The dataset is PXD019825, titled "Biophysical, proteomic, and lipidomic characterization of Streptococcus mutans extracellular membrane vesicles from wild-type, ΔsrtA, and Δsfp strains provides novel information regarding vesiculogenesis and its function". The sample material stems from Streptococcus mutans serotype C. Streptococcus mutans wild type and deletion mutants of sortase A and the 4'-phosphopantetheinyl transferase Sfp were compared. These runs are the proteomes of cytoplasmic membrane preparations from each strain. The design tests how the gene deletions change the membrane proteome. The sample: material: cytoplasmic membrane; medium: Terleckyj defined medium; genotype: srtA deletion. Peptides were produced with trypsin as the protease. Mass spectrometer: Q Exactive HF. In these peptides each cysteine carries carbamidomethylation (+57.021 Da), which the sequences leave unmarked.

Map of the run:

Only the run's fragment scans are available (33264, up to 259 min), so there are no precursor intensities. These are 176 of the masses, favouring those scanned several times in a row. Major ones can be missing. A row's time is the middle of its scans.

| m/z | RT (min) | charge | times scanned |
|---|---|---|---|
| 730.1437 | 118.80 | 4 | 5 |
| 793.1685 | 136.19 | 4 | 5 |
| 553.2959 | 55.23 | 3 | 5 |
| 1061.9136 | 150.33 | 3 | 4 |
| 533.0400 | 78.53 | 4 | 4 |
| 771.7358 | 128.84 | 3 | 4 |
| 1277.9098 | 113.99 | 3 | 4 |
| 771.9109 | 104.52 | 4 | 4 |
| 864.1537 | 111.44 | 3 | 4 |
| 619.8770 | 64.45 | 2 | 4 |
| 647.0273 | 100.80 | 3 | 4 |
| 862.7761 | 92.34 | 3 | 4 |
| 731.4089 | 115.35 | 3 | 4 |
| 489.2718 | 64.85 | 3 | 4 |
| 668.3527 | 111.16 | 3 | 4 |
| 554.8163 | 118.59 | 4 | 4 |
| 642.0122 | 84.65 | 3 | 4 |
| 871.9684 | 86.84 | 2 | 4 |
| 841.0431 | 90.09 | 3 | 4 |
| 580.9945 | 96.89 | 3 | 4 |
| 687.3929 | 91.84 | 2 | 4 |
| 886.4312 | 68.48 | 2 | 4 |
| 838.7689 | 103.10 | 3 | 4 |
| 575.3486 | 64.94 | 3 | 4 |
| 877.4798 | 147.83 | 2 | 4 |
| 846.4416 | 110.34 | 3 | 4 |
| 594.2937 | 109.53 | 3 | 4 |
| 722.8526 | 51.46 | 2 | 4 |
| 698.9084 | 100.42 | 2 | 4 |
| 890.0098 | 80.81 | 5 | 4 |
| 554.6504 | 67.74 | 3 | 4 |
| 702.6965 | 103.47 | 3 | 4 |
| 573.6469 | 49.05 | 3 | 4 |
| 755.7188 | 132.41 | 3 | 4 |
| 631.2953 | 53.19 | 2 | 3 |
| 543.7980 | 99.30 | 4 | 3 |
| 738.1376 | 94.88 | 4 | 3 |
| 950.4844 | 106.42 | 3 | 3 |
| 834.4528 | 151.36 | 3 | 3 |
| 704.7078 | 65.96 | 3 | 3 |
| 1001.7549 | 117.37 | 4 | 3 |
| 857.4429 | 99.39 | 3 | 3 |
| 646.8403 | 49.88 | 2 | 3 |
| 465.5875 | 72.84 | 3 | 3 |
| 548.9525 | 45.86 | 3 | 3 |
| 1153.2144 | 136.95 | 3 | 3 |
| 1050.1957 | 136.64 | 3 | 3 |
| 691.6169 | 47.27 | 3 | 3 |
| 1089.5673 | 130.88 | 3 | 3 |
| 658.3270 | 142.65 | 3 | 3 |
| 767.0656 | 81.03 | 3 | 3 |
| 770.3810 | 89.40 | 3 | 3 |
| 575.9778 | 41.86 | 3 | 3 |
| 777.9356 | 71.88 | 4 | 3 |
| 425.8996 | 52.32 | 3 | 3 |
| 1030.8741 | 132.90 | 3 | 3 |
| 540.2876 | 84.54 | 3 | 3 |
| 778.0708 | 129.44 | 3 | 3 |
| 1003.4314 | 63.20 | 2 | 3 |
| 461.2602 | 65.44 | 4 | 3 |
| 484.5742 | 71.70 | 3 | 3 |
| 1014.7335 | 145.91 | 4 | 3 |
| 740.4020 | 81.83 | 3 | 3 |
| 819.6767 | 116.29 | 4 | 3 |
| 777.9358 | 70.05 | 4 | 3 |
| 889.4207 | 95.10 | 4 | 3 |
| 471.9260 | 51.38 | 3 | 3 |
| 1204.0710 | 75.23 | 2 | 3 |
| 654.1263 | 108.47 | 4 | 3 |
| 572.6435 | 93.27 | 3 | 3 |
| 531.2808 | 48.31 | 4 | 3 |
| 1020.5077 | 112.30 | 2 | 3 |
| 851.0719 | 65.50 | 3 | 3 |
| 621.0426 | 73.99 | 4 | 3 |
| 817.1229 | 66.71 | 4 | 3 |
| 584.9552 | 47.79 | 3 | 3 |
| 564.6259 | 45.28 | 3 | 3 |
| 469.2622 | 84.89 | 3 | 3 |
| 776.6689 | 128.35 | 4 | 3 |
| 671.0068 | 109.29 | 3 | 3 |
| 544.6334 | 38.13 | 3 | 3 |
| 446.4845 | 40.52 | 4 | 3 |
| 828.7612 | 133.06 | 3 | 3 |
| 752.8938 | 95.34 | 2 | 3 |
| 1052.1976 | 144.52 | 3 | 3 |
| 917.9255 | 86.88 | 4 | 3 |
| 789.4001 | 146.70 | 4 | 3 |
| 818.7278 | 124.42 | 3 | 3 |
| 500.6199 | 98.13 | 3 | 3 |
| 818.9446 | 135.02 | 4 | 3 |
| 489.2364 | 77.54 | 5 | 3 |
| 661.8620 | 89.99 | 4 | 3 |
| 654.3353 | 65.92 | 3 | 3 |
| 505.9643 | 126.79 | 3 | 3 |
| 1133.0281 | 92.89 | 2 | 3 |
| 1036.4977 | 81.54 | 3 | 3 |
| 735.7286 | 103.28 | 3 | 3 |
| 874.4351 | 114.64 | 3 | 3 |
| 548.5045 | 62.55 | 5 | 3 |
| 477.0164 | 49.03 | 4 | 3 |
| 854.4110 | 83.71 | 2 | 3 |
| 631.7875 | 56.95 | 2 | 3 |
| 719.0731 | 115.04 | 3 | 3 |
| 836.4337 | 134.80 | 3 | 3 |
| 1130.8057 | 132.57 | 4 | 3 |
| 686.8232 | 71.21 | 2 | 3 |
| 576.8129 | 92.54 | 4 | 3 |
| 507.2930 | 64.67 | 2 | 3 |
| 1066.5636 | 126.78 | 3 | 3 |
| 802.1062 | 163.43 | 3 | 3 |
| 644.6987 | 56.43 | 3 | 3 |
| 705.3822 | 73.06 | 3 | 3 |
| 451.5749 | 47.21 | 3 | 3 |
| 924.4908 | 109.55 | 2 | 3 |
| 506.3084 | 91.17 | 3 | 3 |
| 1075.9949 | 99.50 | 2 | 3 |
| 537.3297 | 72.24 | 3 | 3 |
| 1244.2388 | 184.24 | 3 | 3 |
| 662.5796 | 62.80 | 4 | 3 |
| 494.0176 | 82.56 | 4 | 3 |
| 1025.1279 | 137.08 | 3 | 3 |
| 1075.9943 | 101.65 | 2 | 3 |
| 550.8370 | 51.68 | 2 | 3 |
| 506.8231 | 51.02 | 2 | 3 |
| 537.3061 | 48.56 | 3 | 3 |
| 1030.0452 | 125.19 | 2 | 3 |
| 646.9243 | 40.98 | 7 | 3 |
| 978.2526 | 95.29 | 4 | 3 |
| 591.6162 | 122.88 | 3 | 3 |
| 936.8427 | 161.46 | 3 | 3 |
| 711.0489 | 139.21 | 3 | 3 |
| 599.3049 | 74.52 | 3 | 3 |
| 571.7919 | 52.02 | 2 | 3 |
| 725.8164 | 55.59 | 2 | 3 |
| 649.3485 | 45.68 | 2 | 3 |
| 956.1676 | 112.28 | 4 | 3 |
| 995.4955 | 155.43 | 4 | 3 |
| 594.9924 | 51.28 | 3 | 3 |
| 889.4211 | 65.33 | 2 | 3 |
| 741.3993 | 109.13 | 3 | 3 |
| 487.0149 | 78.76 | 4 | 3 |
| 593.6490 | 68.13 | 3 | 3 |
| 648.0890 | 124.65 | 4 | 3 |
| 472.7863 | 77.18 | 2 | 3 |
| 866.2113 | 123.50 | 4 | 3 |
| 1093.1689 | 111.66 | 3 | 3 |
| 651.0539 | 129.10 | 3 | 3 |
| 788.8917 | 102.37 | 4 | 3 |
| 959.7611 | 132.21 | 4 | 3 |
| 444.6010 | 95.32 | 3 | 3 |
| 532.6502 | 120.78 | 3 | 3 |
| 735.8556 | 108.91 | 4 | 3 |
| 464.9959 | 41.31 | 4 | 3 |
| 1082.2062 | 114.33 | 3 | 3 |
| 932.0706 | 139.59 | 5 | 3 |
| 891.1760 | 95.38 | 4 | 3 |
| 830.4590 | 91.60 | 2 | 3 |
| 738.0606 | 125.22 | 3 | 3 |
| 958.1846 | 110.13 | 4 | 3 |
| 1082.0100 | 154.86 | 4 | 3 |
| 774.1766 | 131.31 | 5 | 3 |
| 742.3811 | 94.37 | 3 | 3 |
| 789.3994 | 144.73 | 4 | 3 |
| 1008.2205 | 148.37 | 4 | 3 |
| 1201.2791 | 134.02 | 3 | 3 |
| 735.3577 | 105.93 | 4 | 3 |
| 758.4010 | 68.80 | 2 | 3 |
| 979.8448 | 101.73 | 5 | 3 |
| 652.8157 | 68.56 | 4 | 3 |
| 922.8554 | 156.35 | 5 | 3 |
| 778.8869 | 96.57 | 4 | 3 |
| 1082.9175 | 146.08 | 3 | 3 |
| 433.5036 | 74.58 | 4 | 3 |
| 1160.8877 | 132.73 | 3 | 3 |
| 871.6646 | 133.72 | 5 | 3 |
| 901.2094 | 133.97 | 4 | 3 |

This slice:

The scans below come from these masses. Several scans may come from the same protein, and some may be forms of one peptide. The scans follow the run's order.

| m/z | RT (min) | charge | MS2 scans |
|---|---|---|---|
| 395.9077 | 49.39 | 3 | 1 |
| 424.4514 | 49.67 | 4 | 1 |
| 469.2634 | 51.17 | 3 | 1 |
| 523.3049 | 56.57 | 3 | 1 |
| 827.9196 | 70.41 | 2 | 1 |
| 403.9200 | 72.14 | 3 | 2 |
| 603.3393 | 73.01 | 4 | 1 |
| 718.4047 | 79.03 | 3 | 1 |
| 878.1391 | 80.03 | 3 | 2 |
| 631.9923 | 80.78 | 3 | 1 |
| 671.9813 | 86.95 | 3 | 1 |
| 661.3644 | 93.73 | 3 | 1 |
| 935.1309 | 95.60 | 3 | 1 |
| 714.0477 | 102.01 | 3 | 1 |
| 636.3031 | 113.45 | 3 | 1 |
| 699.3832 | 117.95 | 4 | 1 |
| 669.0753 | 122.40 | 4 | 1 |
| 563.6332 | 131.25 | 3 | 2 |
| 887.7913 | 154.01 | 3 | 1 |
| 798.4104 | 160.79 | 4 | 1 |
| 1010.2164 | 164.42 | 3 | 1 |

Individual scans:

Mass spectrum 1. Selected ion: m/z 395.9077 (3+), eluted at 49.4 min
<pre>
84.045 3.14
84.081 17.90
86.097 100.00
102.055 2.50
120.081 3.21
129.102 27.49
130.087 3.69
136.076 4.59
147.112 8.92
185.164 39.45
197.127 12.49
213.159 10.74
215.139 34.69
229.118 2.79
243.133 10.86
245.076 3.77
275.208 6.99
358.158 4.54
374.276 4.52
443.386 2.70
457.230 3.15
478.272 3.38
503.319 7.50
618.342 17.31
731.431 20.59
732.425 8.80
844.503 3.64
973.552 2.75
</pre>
Marked peaks:
147.112,y1
275.208,y2
374.276,y3
503.319,y4
618.342,y5
731.431,y6
844.503,y7
973.552,y8
213.159,b2
129.102,y1-H2O
130.087,y1-NH3
478.272,y8-H2O++
185.164,a2
215.139,int IE-CO
229.118,int LD
243.133,int IE
245.076,int DE
358.158,int LDE
457.230,int LDEV
84.045,imm(E-H2O)
84.081,imm(K-NH3)
86.097,imm(L/I)
102.055,imm(E)
Possible identities:
- VIEILDEVKK (prob. 99%)
From: phosphoserine phosphatase (serB, A0AAX1K3A9)

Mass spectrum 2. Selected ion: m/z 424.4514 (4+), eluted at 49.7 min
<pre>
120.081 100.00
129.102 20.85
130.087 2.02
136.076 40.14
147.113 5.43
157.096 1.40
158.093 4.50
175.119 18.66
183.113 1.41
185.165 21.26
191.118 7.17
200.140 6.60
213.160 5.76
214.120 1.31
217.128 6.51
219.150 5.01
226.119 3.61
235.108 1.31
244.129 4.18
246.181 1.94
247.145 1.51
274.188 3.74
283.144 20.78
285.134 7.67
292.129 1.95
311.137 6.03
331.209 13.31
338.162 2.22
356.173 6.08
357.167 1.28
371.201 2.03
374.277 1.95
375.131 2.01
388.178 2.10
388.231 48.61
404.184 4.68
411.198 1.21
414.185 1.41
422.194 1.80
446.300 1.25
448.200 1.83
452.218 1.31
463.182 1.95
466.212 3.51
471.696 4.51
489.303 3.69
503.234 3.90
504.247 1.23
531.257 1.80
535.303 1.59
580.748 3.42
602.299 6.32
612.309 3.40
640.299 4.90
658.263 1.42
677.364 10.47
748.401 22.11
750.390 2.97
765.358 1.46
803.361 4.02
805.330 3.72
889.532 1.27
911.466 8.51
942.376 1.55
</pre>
Marked peaks:
175.119,y1
274.188,y2
331.209,y3
388.231,y4
535.303,y5
356.173,b3
503.234,b4
640.299,b5
803.361,b6
466.212,b7++
580.748,b9++
158.093,y1-NH3
371.201,y4-NH3
338.162,b3-H2O
191.118,a2
129.102,int GV-CO
157.096,int GV
214.120,int GGV
285.134,int FH
292.129,int YQ
422.194,int HFH
448.200,int FHY
120.081,imm(F)
136.076,imm(Y)
Possible identities:
- AFHFHYQNDFGGVR (prob. 99%)
From: UvrABC system protein A (uvrA, P72481)

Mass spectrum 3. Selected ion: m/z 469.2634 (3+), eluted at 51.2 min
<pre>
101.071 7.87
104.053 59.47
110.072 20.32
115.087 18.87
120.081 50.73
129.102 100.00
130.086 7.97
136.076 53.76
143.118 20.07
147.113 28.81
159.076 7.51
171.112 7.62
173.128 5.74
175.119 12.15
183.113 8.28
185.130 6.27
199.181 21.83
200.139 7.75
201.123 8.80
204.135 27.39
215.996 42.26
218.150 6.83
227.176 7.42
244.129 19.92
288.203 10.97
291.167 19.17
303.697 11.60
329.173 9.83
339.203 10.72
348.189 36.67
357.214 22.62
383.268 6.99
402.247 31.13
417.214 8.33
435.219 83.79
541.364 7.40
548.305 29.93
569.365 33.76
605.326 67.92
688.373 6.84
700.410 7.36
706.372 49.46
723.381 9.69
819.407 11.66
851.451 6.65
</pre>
Marked peaks:
147.113,y1
204.135,y2
291.167,y3
348.189,y4
435.219,y5
548.305,y6
605.326,y7
706.372,y8
244.129,b2
357.214,b3
569.365,b5
700.410,b6
129.102,y1-H2O
130.086,y1-NH3
417.214,y5-H2O
819.407,y9-H2O
339.203,b3-H2O
143.118,int GL-CO
159.076,int TG
171.112,int GL
173.128,int LS-CO
183.113,int LS-H2O
199.181,int LI-CO
201.123,int LS
227.176,int LI
104.053,imm(M)
Possible identities:
- DKLIVMTGLSGSGK (prob. 99%)
From: UvrABC system protein A (uvrA, P72481)

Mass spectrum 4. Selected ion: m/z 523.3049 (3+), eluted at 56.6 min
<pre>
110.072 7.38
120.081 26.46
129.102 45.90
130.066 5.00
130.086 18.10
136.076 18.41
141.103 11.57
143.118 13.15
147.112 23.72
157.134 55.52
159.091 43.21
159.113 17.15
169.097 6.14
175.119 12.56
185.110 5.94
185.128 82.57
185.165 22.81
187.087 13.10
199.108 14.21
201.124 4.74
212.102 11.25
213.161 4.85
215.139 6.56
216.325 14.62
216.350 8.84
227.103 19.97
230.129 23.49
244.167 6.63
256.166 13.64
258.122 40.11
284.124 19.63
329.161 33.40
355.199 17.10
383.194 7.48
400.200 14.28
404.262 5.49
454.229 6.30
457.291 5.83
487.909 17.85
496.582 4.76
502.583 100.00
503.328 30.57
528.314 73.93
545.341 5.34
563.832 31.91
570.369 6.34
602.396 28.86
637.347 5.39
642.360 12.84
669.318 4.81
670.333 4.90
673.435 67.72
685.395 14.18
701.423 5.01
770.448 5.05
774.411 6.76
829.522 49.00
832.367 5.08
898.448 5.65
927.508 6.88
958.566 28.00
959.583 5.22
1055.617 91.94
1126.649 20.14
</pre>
Marked peaks:
147.112,y1
404.262,y3
503.328,y4
602.396,y5
673.435,y6
829.522,y8
958.566,y9
1055.617,y10
528.314,y10++
1126.649,y11
563.832,y11++
185.128,b2
256.166,b3
129.102,y1-H2O
130.086,y1-NH3
157.134,a2
141.103,int AP-CO
169.097,int AP
199.108,int PE-CO
201.124,int VT
227.103,int PE
230.129,int AW-CO
258.122,int AW
284.124,int PEG
329.161,int AAW
383.194,int PEGV
400.200,int AAWA
454.229,int PEGVA
159.091,imm(W)
Possible identities:
- IAAWAPEGVAVVTRK (prob. 99%)
From: GTP-binding protein (SMU_1801c, Q8DSI4)

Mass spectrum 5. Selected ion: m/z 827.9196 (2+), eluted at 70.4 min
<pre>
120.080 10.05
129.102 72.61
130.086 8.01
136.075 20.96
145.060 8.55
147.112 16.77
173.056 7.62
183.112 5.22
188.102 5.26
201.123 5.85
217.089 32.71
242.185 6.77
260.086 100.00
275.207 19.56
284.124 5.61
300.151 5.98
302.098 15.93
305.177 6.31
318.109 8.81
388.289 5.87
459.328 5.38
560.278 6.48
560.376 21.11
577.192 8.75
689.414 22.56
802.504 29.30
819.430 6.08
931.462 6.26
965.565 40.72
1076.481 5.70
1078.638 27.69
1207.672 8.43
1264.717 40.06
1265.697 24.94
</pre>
Marked peaks:
147.112,y1
275.207,y2
388.289,y3
459.328,y4
560.376,y5
689.414,y6
802.504,y7
965.565,y8
1078.638,y9
1207.672,y10
1264.717,y11
145.060,b2
260.086,b3
577.192,b6
129.102,y1-H2O
130.086,y1-NH3
173.056,int GD
242.185,int LK
318.109,int MGE
136.075,imm(Y)
Possible identities:
- SGDMGELYLETALKK (prob. 99%)
From: Type-2 restriction enzyme (SMU_506, Q8DVI2)

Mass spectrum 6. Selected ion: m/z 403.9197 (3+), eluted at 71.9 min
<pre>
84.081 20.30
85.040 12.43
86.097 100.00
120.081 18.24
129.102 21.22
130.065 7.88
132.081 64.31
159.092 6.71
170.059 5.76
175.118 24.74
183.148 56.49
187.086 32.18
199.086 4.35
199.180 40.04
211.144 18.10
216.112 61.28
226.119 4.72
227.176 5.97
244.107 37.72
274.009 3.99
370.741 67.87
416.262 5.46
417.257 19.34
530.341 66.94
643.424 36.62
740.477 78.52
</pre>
Marked peaks:
175.118,y1
417.257,y3
530.341,y4
643.424,y5
740.477,y6
370.741,y6++
244.107,b2
216.112,a2
183.148,int LP-CO
199.180,int LL-CO
211.144,int LP
227.176,int LL
84.081,imm(K-NH3)
86.097,imm(L/I)
159.092,imm(W)
Possible identities:
- GWLLPIINKR (prob. 99%)
From: CPBP family intramembrane metalloprotease (IGS65_004080, A0AAX1K4G4)

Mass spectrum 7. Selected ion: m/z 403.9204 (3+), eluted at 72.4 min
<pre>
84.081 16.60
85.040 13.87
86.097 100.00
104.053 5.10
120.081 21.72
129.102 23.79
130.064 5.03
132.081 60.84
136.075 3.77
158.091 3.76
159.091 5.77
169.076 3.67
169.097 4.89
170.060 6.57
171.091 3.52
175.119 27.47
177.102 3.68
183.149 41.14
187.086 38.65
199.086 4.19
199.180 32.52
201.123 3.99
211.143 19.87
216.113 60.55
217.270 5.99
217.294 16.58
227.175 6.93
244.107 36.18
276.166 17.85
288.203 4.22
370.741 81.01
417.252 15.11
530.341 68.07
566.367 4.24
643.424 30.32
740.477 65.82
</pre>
The same precursor as scan 6. Recurring here: that scan's b2, y1, y3, y4, y5, y6 and y6++.
Marked peaks:
175.119,y1
417.252,y3
530.341,y4
643.424,y5
740.477,y6
370.741,y6++
244.107,b2
158.091,y1-NH3
216.113,a2
183.149,int LP-CO
199.180,int LL-CO
211.143,int LP
227.175,int LL
566.367,int PIINK
84.081,imm(K-NH3)
86.097,imm(L/I)
159.091,imm(W)
Possible identities:
- GWLLPIINKR (prob. 99%)
From: CPBP family intramembrane metalloprotease (IGS65_004080, A0AAX1K4G4)

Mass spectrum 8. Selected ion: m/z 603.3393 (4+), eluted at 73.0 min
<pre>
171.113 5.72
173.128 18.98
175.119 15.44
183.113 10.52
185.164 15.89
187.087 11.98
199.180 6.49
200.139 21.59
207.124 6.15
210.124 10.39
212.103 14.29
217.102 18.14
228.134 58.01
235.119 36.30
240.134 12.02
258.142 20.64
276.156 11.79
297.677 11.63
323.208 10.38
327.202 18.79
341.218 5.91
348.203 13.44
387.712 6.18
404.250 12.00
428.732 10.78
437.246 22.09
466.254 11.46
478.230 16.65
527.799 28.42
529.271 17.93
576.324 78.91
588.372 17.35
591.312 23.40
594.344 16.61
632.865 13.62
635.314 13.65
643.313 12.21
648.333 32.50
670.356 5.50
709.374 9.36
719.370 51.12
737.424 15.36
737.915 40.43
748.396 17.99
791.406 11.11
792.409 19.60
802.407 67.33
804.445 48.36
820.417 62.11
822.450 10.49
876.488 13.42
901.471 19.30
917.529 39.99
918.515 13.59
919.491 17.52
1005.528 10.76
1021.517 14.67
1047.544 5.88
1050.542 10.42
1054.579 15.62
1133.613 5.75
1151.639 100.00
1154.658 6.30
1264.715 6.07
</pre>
Marked peaks:
276.156,y2
404.250,y3
588.372,y5
804.445,y7
917.529,y8
1054.579,y9
527.799,y9++
1151.639,y10
576.324,y10++
1264.715,y11
632.865,y11++
478.230,b4
591.312,b5
648.333,b6
719.370,b7
820.417,b8
919.491,b9
1047.544,b10
258.142,y2-H2O
737.424,y13-H2O++
737.915,y13-NH3++
802.407,b8-H2O
901.471,b9-H2O
171.113,int LG
200.139,int VQ-CO
207.124,int PH-CO
228.134,int VQ
235.119,int PH
327.202,int VQV
341.218,int QVI
348.203,int IPH
635.314,int PHITDA
Possible identities:
- KGEYLGATVQVIPHITDALKEK (prob. 99%)
From: CTP synthase (pyrG, Q8DWG1)

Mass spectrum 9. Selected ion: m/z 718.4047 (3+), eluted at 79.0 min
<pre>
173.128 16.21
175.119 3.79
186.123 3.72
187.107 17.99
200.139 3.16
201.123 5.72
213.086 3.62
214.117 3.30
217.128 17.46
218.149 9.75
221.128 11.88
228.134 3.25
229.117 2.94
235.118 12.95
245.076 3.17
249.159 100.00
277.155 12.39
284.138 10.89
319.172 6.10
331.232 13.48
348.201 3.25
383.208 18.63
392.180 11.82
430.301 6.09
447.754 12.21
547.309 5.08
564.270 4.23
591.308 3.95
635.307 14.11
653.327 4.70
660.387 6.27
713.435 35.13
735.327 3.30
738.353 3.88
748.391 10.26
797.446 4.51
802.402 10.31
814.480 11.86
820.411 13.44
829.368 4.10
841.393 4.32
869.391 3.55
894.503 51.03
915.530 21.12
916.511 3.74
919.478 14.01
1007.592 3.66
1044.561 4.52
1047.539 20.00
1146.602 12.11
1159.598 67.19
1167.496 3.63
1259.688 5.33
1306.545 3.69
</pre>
Relative to scan 8, this peptide measures about 257.14 Da lighter. Recurring here: that scan's b5, b8, b9 and b10. Moved by the same mass: that scan's y5 to 331.232 (y3 here), y7 to 547.309 (y5 here), y8 to 660.387 (y6 here), y9 to 797.446 (y7 here), y10 to 894.503 (y8 here).
Marked peaks:
331.232,y3
547.309,y5
660.387,y6
797.446,y7
894.503,y8
447.754,y8++
1007.592,y9
186.123,b2
591.308,b5
820.411,b8
919.478,b9
1047.539,b10
1146.602,b11
1259.688,b12
802.402,b8-H2O
348.201,int IPH
564.270,int PHITD
635.307,int PHITDA
Possible identities:
- KGEYLGATVQVIPHITDALK (prob. 95%)
From: CTP synthase (pyrG, Q8DWG1)
Apparently also in the isolation window: YIDETTPWVLAK (2+), giving y2 218.149, b2 277.155, b3 392.180, y4 430.301, y7 814.480, y9 1044.561, y10 1159.598

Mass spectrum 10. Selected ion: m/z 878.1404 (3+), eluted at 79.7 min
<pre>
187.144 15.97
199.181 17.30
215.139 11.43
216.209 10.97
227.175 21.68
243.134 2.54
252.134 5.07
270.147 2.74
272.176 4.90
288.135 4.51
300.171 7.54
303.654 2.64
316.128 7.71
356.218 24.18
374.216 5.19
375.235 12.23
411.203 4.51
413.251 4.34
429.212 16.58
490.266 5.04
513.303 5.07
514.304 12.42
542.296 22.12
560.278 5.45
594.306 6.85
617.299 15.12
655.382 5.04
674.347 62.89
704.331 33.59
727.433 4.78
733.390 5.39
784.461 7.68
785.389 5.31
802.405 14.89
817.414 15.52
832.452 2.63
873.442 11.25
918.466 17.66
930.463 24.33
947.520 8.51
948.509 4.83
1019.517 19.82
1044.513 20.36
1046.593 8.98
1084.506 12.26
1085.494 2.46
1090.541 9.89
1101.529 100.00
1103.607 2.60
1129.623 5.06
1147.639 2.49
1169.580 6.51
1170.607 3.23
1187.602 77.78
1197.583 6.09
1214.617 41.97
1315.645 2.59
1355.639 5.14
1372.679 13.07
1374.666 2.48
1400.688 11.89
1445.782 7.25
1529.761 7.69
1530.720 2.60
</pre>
Marked peaks:
374.216,y3
252.134,y4++
560.278,y5
617.299,y6
704.331,y7
817.414,y8
918.466,y9
1019.517,y10
1090.541,y11
1187.602,y12
594.306,y12++
1315.645,y13
1372.679,y14
215.139,b2
727.433,b7
784.461,b8
947.520,b9
1046.593,b10
1147.639,b11
1445.782,b14
1169.580,y12-H2O
1355.639,y14-NH3
785.389,y16-NH3++
1129.623,b11-H2O
187.144,a2
270.147,int PAT
Possible identities:
- TIKDVGLGYVTLGQPATTLSGGEAQR (prob. 99%)
From: UvrABC system protein A (uvrA, P72481)
Apparently also in the isolation window: ILEWLGNGAQPSDTVR (2+), giving b2 227.175, b3 356.218, y3 375.235, b4 542.296, b5 655.382, y6 674.347, y7 802.405, y8 873.442, y9 930.463, y10 1044.513, y11 1101.529, y12 1214.617, y13 1400.688

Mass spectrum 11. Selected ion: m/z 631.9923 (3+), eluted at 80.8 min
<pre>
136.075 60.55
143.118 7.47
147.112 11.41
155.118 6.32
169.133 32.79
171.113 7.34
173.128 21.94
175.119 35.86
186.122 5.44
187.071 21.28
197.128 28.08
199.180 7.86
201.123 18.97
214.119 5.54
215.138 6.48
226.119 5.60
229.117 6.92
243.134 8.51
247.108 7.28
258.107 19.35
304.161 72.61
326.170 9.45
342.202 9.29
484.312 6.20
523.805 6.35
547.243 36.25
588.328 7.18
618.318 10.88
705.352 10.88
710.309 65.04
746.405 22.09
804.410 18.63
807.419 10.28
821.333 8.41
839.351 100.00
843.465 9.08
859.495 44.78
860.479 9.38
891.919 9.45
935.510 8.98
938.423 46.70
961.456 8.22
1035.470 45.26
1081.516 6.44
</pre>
Marked peaks:
175.119,y1
304.161,y2
547.243,y4
710.309,y5
839.351,y6
938.423,y7
1035.470,y8
484.312,b4
746.405,b6
859.495,b7
821.333,y6-H2O
169.133,int PV-CO
197.128,int PV
201.123,int DL-CO
215.138,int EL-CO
229.117,int DL
243.134,int EL
326.170,int DLP
136.075,imm(Y)
Possible identities:
- IKELFDLPVEYQDER (prob. 99%)
From: Putative pre-16S rRNA nuclease (SMU_2078c, Q8DRX8)

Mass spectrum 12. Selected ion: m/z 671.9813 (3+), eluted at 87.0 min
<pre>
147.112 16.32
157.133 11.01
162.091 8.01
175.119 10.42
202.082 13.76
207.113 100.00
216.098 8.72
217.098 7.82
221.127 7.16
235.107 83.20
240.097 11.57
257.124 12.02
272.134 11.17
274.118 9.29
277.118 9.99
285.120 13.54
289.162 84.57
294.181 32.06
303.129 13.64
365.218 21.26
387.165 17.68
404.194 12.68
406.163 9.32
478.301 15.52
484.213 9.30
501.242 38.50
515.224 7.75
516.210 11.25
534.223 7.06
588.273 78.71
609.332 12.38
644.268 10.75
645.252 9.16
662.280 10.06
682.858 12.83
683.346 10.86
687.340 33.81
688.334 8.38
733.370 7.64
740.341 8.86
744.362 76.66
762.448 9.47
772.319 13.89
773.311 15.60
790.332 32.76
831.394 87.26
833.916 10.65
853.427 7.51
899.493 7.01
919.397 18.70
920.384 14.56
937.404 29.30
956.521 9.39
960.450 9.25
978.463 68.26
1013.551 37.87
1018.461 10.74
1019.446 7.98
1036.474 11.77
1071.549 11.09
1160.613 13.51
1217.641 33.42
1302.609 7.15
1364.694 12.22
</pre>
Marked peaks:
175.119,y1
289.162,y2
501.242,y4
588.273,y5
687.340,y6
744.362,y7
831.394,y8
978.463,y9
257.124,b2
404.194,b3
662.280,b5
790.332,b7
937.404,b8
1036.474,b9
272.134,y2-NH3
484.213,y4-NH3
960.450,y9-H2O
240.097,b2-NH3
387.165,b3-NH3
515.224,b4-H2O
516.210,b4-NH3
644.268,b5-H2O
645.252,b5-NH3
772.319,b7-H2O
773.311,b7-NH3
919.397,b8-H2O
920.384,b8-NH3
1018.461,b9-H2O
1019.446,b9-NH3
277.118,int FE
406.163,int FEE
534.223,int QFEE
Possible identities:
- QQFEEAGFVFSGVSPDNR (prob. 99%)
From: CTP synthase (pyrG, Q8DWG1)
Apparently also in the isolation window: YAISNTFGFGGHNAVLAFK (3+), giving y1 147.112, b2 235.107, y2 294.181, y3 365.218, y4 478.301, y7 762.448, y10 1013.551, y11 1160.613, y12 1217.641

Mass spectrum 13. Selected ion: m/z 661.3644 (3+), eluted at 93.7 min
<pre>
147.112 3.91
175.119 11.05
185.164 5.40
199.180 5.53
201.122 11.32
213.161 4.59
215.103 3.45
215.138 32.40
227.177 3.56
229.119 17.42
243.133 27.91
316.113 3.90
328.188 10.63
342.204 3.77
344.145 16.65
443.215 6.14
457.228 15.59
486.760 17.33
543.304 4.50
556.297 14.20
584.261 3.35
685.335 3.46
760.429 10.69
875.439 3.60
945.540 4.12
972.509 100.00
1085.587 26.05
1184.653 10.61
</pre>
Marked peaks:
175.119,y1
760.429,y6
972.509,y8
486.760,y8++
1085.587,y9
543.304,y9++
1184.653,y10
243.133,b2
342.204,b3
457.228,b4
685.335,b6
215.138,a2
185.164,int LV-CO
201.122,int EV-CO
213.161,int LV
215.103,int VD
229.119,int EV
328.188,int VDL
344.145,int EVD
443.215,int VDLD
Possible identities:
- LEVDLDLVIPDENKTLR (prob. 99%)
From: UvrABC system protein A (uvrA, P72481)

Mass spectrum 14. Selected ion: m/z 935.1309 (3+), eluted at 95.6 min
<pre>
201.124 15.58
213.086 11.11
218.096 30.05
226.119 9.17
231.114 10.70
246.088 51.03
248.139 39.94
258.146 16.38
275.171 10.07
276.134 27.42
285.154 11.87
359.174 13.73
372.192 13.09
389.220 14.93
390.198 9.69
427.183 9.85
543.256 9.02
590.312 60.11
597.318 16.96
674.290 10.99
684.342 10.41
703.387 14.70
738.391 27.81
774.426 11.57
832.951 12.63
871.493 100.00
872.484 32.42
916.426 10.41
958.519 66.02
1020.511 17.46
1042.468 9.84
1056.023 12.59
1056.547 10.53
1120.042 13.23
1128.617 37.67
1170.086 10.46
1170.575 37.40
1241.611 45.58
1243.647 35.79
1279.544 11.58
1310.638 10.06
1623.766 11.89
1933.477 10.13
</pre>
Marked peaks:
275.171,y2
390.198,y3
590.312,y5
703.387,y6
774.426,y7
871.493,y8
958.519,y9
1128.617,y11
1243.647,y12
276.134,b2
389.220,b3
258.146,y2-NH3
1170.575,y22-H2O++
372.192,b3-NH3
543.256,b5-NH3
674.290,b6-NH3
916.426,b8-H2O
1042.468,b20-NH3++
248.139,a2
201.124,int SI
213.086,int PD
218.096,int NM-CO
246.088,int NM
285.154,int LGN
427.183,int PDVD
Possible identities:
- QFLGNMDKPDVDSIDGLSPAISIDQK (prob. 90%)
From: UvrABC system protein A (uvrA, P72481)

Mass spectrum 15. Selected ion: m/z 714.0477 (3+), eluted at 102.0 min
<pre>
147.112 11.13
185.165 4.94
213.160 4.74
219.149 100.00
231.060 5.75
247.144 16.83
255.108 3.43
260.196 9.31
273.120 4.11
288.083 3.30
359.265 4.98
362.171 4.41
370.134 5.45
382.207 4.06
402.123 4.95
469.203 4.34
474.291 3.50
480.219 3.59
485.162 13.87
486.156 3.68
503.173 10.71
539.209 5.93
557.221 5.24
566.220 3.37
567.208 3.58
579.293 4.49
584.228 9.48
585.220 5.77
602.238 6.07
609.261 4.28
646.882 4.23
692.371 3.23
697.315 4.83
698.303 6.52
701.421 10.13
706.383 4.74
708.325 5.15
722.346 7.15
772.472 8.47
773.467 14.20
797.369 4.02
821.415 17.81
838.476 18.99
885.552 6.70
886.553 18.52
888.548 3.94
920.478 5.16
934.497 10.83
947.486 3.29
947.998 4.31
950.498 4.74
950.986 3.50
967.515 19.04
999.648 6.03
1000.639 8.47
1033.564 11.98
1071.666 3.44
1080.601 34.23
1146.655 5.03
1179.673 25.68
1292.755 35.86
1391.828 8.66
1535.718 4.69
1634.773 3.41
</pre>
Marked peaks:
147.112,y1
260.196,y2
359.265,y3
474.291,y4
701.421,y6
838.476,y7
967.515,y8
1080.601,y9
1179.673,y10
1292.755,y11
646.882,y11++
1391.828,y12
247.144,b2
362.171,b3
950.498,y8-NH3
219.149,a2
185.165,int VL-CO
213.160,int VL
231.060,int DD
255.108,int GNT-H2O
273.120,int GNT
288.083,int DDG
402.123,int DDGN
480.219,int HNLD
Possible identities:
- FVDDGNTVLVIEHNLDVIK (prob. 99%)
From: UvrABC system protein A (uvrA, P72481)

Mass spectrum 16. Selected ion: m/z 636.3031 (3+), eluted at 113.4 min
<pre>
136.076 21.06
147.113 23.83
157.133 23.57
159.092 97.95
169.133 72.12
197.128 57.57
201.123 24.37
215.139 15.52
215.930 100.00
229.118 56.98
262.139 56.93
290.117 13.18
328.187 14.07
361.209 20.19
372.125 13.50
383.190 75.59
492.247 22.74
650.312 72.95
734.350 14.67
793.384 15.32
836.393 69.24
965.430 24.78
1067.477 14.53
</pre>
Marked peaks:
147.113,y1
262.139,y2
361.209,y3
492.247,y4
650.312,y6
836.393,y7
965.430,y8
229.118,b2
328.187,b3
201.123,a2
169.133,int VP-CO
197.128,int VP
290.117,int SAM
383.190,int PVAD
159.092,imm(W)
Possible identities:
- LDVPVADMTEWSAMVDK (prob. 99%)
From: CTP synthase (pyrG, Q8DWG1)

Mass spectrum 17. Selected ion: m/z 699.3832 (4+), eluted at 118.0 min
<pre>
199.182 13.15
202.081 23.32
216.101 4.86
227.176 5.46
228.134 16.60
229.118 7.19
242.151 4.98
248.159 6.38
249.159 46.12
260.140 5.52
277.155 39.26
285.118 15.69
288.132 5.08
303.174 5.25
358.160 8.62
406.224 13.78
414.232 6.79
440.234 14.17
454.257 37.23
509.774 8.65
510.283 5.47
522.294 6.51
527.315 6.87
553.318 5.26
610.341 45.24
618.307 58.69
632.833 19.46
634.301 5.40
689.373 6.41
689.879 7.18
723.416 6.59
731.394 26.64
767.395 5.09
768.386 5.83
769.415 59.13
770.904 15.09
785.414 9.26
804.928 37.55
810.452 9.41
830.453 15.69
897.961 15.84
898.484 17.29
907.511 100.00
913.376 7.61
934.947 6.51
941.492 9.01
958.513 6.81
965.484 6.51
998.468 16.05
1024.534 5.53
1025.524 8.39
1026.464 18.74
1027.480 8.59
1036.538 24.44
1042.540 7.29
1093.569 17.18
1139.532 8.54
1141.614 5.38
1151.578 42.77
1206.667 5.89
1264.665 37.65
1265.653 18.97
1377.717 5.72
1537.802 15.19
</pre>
Marked peaks:
303.174,y2
440.234,y3
553.318,y4
610.341,y5
723.416,y6
810.452,y7
907.511,y8
454.257,y8++
1036.538,y9
1151.578,y10
1264.665,y11
632.833,y11++
1377.717,y12
689.373,y12++
770.904,y13++
414.232,b4
527.315,b5
785.414,b8
898.484,b9
1042.540,b11
1141.614,b12
509.774,y9-H2O++
510.283,b5-NH3
767.395,b8-H2O
768.386,b8-NH3
1024.534,b11-H2O
1025.524,b11-NH3
202.081,int SN
227.176,int IL
228.134,int NL
229.118,int LD
249.159,int LY-CO
277.155,int LY
358.160,int LDE
689.879,y12++ isotope
Possible identities:
- LATQIGSNLSGVLYILDEPSIGLHQR (prob. 99%)
From: UvrABC system protein A (uvrA, P72481)

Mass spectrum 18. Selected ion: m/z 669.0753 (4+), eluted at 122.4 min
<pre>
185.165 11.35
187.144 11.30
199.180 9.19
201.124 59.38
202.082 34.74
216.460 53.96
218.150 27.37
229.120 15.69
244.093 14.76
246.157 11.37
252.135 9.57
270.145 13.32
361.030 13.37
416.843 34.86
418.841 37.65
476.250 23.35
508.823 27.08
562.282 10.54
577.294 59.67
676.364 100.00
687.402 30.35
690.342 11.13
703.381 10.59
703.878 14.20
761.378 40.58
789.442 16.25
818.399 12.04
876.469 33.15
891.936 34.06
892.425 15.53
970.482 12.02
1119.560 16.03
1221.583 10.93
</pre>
Marked peaks:
218.150,y2
562.282,y5
690.342,y6
761.378,y7
703.381,y12++
818.399,y14++
891.936,y15++
202.082,b2
201.124,y2-NH3
252.135,int PAT-H2O
270.145,int PAT
703.878,y12++ isotope
Possible identities:
- SNPATYTGVFDDIRDLFAQTNEAK (prob. 90%)
From: UvrABC system protein A (uvrA, P72481)
Apparently also in the isolation window: DLTTDLLINESIVTTEAR (3+), giving b2 229.120, y2 246.157, y5 577.294, y6 676.364, y7 789.442, y10 1119.560

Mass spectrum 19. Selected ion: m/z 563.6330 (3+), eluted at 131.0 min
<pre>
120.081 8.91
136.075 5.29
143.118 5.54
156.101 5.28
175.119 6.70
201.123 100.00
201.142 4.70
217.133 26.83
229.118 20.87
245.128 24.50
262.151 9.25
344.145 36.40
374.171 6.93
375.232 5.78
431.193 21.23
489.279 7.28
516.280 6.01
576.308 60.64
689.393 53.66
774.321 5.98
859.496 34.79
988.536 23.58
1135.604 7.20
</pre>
Marked peaks:
175.119,y1
262.151,y2
375.232,y3
489.279,y4
576.308,y5
689.393,y6
859.496,y8
988.536,y9
1135.604,y10
229.118,b2
344.145,b3
245.128,y2-NH3
201.123,a2
374.171,int PFE
431.193,int PFEG
120.081,imm(F)
Possible identities:
- DIDIPFEGIISNISR (prob. 99%)
From: UvrABC system protein A (uvrA, P72481)

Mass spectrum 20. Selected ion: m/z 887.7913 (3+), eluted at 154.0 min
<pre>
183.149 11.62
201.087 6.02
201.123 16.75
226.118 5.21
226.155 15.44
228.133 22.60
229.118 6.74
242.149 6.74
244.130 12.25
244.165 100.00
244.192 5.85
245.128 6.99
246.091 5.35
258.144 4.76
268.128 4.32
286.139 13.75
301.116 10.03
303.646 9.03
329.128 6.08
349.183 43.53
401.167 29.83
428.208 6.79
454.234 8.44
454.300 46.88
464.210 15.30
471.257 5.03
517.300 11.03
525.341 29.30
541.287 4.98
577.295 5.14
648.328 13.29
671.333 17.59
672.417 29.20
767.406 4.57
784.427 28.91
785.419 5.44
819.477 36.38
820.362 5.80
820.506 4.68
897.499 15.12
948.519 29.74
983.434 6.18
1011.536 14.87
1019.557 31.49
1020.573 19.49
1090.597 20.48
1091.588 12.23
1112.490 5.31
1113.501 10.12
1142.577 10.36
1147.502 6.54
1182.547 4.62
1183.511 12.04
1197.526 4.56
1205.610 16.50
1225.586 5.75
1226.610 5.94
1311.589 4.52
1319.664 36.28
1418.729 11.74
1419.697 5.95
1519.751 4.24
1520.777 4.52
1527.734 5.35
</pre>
Marked peaks:
244.165,y2
454.300,y4
525.341,y5
672.417,y6
819.477,y7
948.519,y8
1019.557,y9
1090.597,y10
1205.610,y11
1319.664,y12
1418.729,y13
1519.751,y14
244.130,b2
471.257,b4
671.333,b6
784.427,b7
897.499,b8
1011.536,b9
1142.577,b10
226.155,y2-H2O
226.118,b2-H2O
454.234,b4-NH3
767.406,b7-NH3
1226.610,b11-NH3
201.087,int AE
201.123,int TV
228.133,int NI
246.091,int NM
301.116,int NDA
Possible identities:
- DKNIAEILNMTVNDAAEFFAPIPK (prob. 99%)
From: UvrABC system protein A (uvrA, P72481)

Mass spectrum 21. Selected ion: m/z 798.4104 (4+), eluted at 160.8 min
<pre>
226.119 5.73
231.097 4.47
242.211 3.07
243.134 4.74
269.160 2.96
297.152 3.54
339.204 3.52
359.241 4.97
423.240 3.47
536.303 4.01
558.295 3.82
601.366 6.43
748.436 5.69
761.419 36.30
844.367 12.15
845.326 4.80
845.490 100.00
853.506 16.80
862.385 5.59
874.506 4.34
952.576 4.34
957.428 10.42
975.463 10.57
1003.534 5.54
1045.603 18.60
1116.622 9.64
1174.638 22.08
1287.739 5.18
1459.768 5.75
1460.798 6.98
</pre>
Marked peaks:
359.241,y3
601.366,y5
748.436,y6
845.490,y7
423.240,y7++
1045.603,y9
1174.638,y10
1287.739,y11
1459.768,y13
862.385,b9
975.463,b10
226.119,b3-H2O
844.367,b9-H2O
231.097,int TE
243.134,int IE
558.295,int PFLEA
Possible identities:
- AATTTDSDVIITEVGGTVGDIESLPFLEALR (prob. 90%)
From: CTP synthase (pyrG, Q8DWG1)

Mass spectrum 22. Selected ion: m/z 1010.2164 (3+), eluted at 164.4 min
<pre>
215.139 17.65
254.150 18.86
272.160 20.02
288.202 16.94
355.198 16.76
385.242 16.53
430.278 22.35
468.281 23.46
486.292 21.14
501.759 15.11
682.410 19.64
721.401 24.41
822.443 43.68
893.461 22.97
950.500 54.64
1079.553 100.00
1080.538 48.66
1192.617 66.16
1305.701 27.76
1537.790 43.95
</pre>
Marked peaks:
288.202,y2
430.278,y4
721.401,y6
822.443,y7
950.500,y8
1079.553,y9
1192.617,y10
1305.701,y11
1537.790,y13
272.160,b3
385.242,b4
486.292,b5
682.410,b7
254.150,b3-H2O
468.281,b5-H2O
215.139,int IT
Possible identities:
- ASLITPVPGGVGPMTITMLLEQTYQAALR (prob. 90%)
From: Bifunctional protein FolD (folD, Q8DVC1)

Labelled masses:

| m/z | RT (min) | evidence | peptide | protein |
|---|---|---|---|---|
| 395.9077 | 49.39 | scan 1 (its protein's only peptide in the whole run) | VIEILDEVKK | serB (rests on one peptide) |
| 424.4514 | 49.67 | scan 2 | AFHFHYQNDFGGVR | uvrA |
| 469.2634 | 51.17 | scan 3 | DKLIVMTGLSGSGK | uvrA |
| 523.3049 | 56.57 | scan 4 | IAAWAPEGVAVVTRK | GTP-binding protein (Q8DSI4) |
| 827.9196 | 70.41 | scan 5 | SGDMGELYLETALKK | Type-2 restriction enzyme (Q8DVI2) |
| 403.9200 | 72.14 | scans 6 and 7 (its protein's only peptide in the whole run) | GWLLPIINKR | CPBP family intramembrane metalloprotease (A0AAX1K4G4) (rests on one peptide) |
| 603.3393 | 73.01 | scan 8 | KGEYLGATVQVIPHITDALKEK | pyrG |
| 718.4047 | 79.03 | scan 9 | KGEYLGATVQVIPHITDALK | pyrG |
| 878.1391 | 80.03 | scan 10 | TIKDVGLGYVTLGQPATTLSGGEAQR | uvrA |
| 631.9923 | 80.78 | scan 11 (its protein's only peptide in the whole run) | IKELFDLPVEYQDER | SMU_2078c (rests on one peptide) |
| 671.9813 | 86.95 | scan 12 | QQFEEAGFVFSGVSPDNR | pyrG |
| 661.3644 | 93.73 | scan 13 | LEVDLDLVIPDENKTLR | uvrA |
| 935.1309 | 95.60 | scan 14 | QFLGNMDKPDVDSIDGLSPAISIDQK | uvrA |
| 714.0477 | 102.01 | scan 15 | FVDDGNTVLVIEHNLDVIK | uvrA |
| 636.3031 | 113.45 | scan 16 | LDVPVADMTEWSAMVDK | pyrG |
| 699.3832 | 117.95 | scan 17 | LATQIGSNLSGVLYILDEPSIGLHQR | uvrA |
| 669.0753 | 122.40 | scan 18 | SNPATYTGVFDDIRDLFAQTNEAK | uvrA |
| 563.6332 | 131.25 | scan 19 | DIDIPFEGIISNISR | uvrA |
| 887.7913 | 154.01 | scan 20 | DKNIAEILNMTVNDAAEFFAPIPK | uvrA |
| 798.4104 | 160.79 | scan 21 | AATTTDSDVIITEVGGTVGDIESLPFLEALR | pyrG |
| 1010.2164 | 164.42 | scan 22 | ASLITPVPGGVGPMTITMLLEQTYQAALR | folD |

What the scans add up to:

- Scans 2, 3, 10, 13, 14, 15, 17, 18, 19 and 20: 10 peptides of UvrABC system protein A (uvrA, P72481). These scans cover residues 25-38, 64-89, 285-301, 354-382, 499-524, 699-722, 782-805, 812-837 and 878-896 of its 943 residues.
- Scans 8, 9, 12, 16 and 21: 5 peptides of CTP synthase (pyrG, Q8DWG1). These scans cover residues 104-125, 129-159, 267-283 and 472-489 of its 536 residues.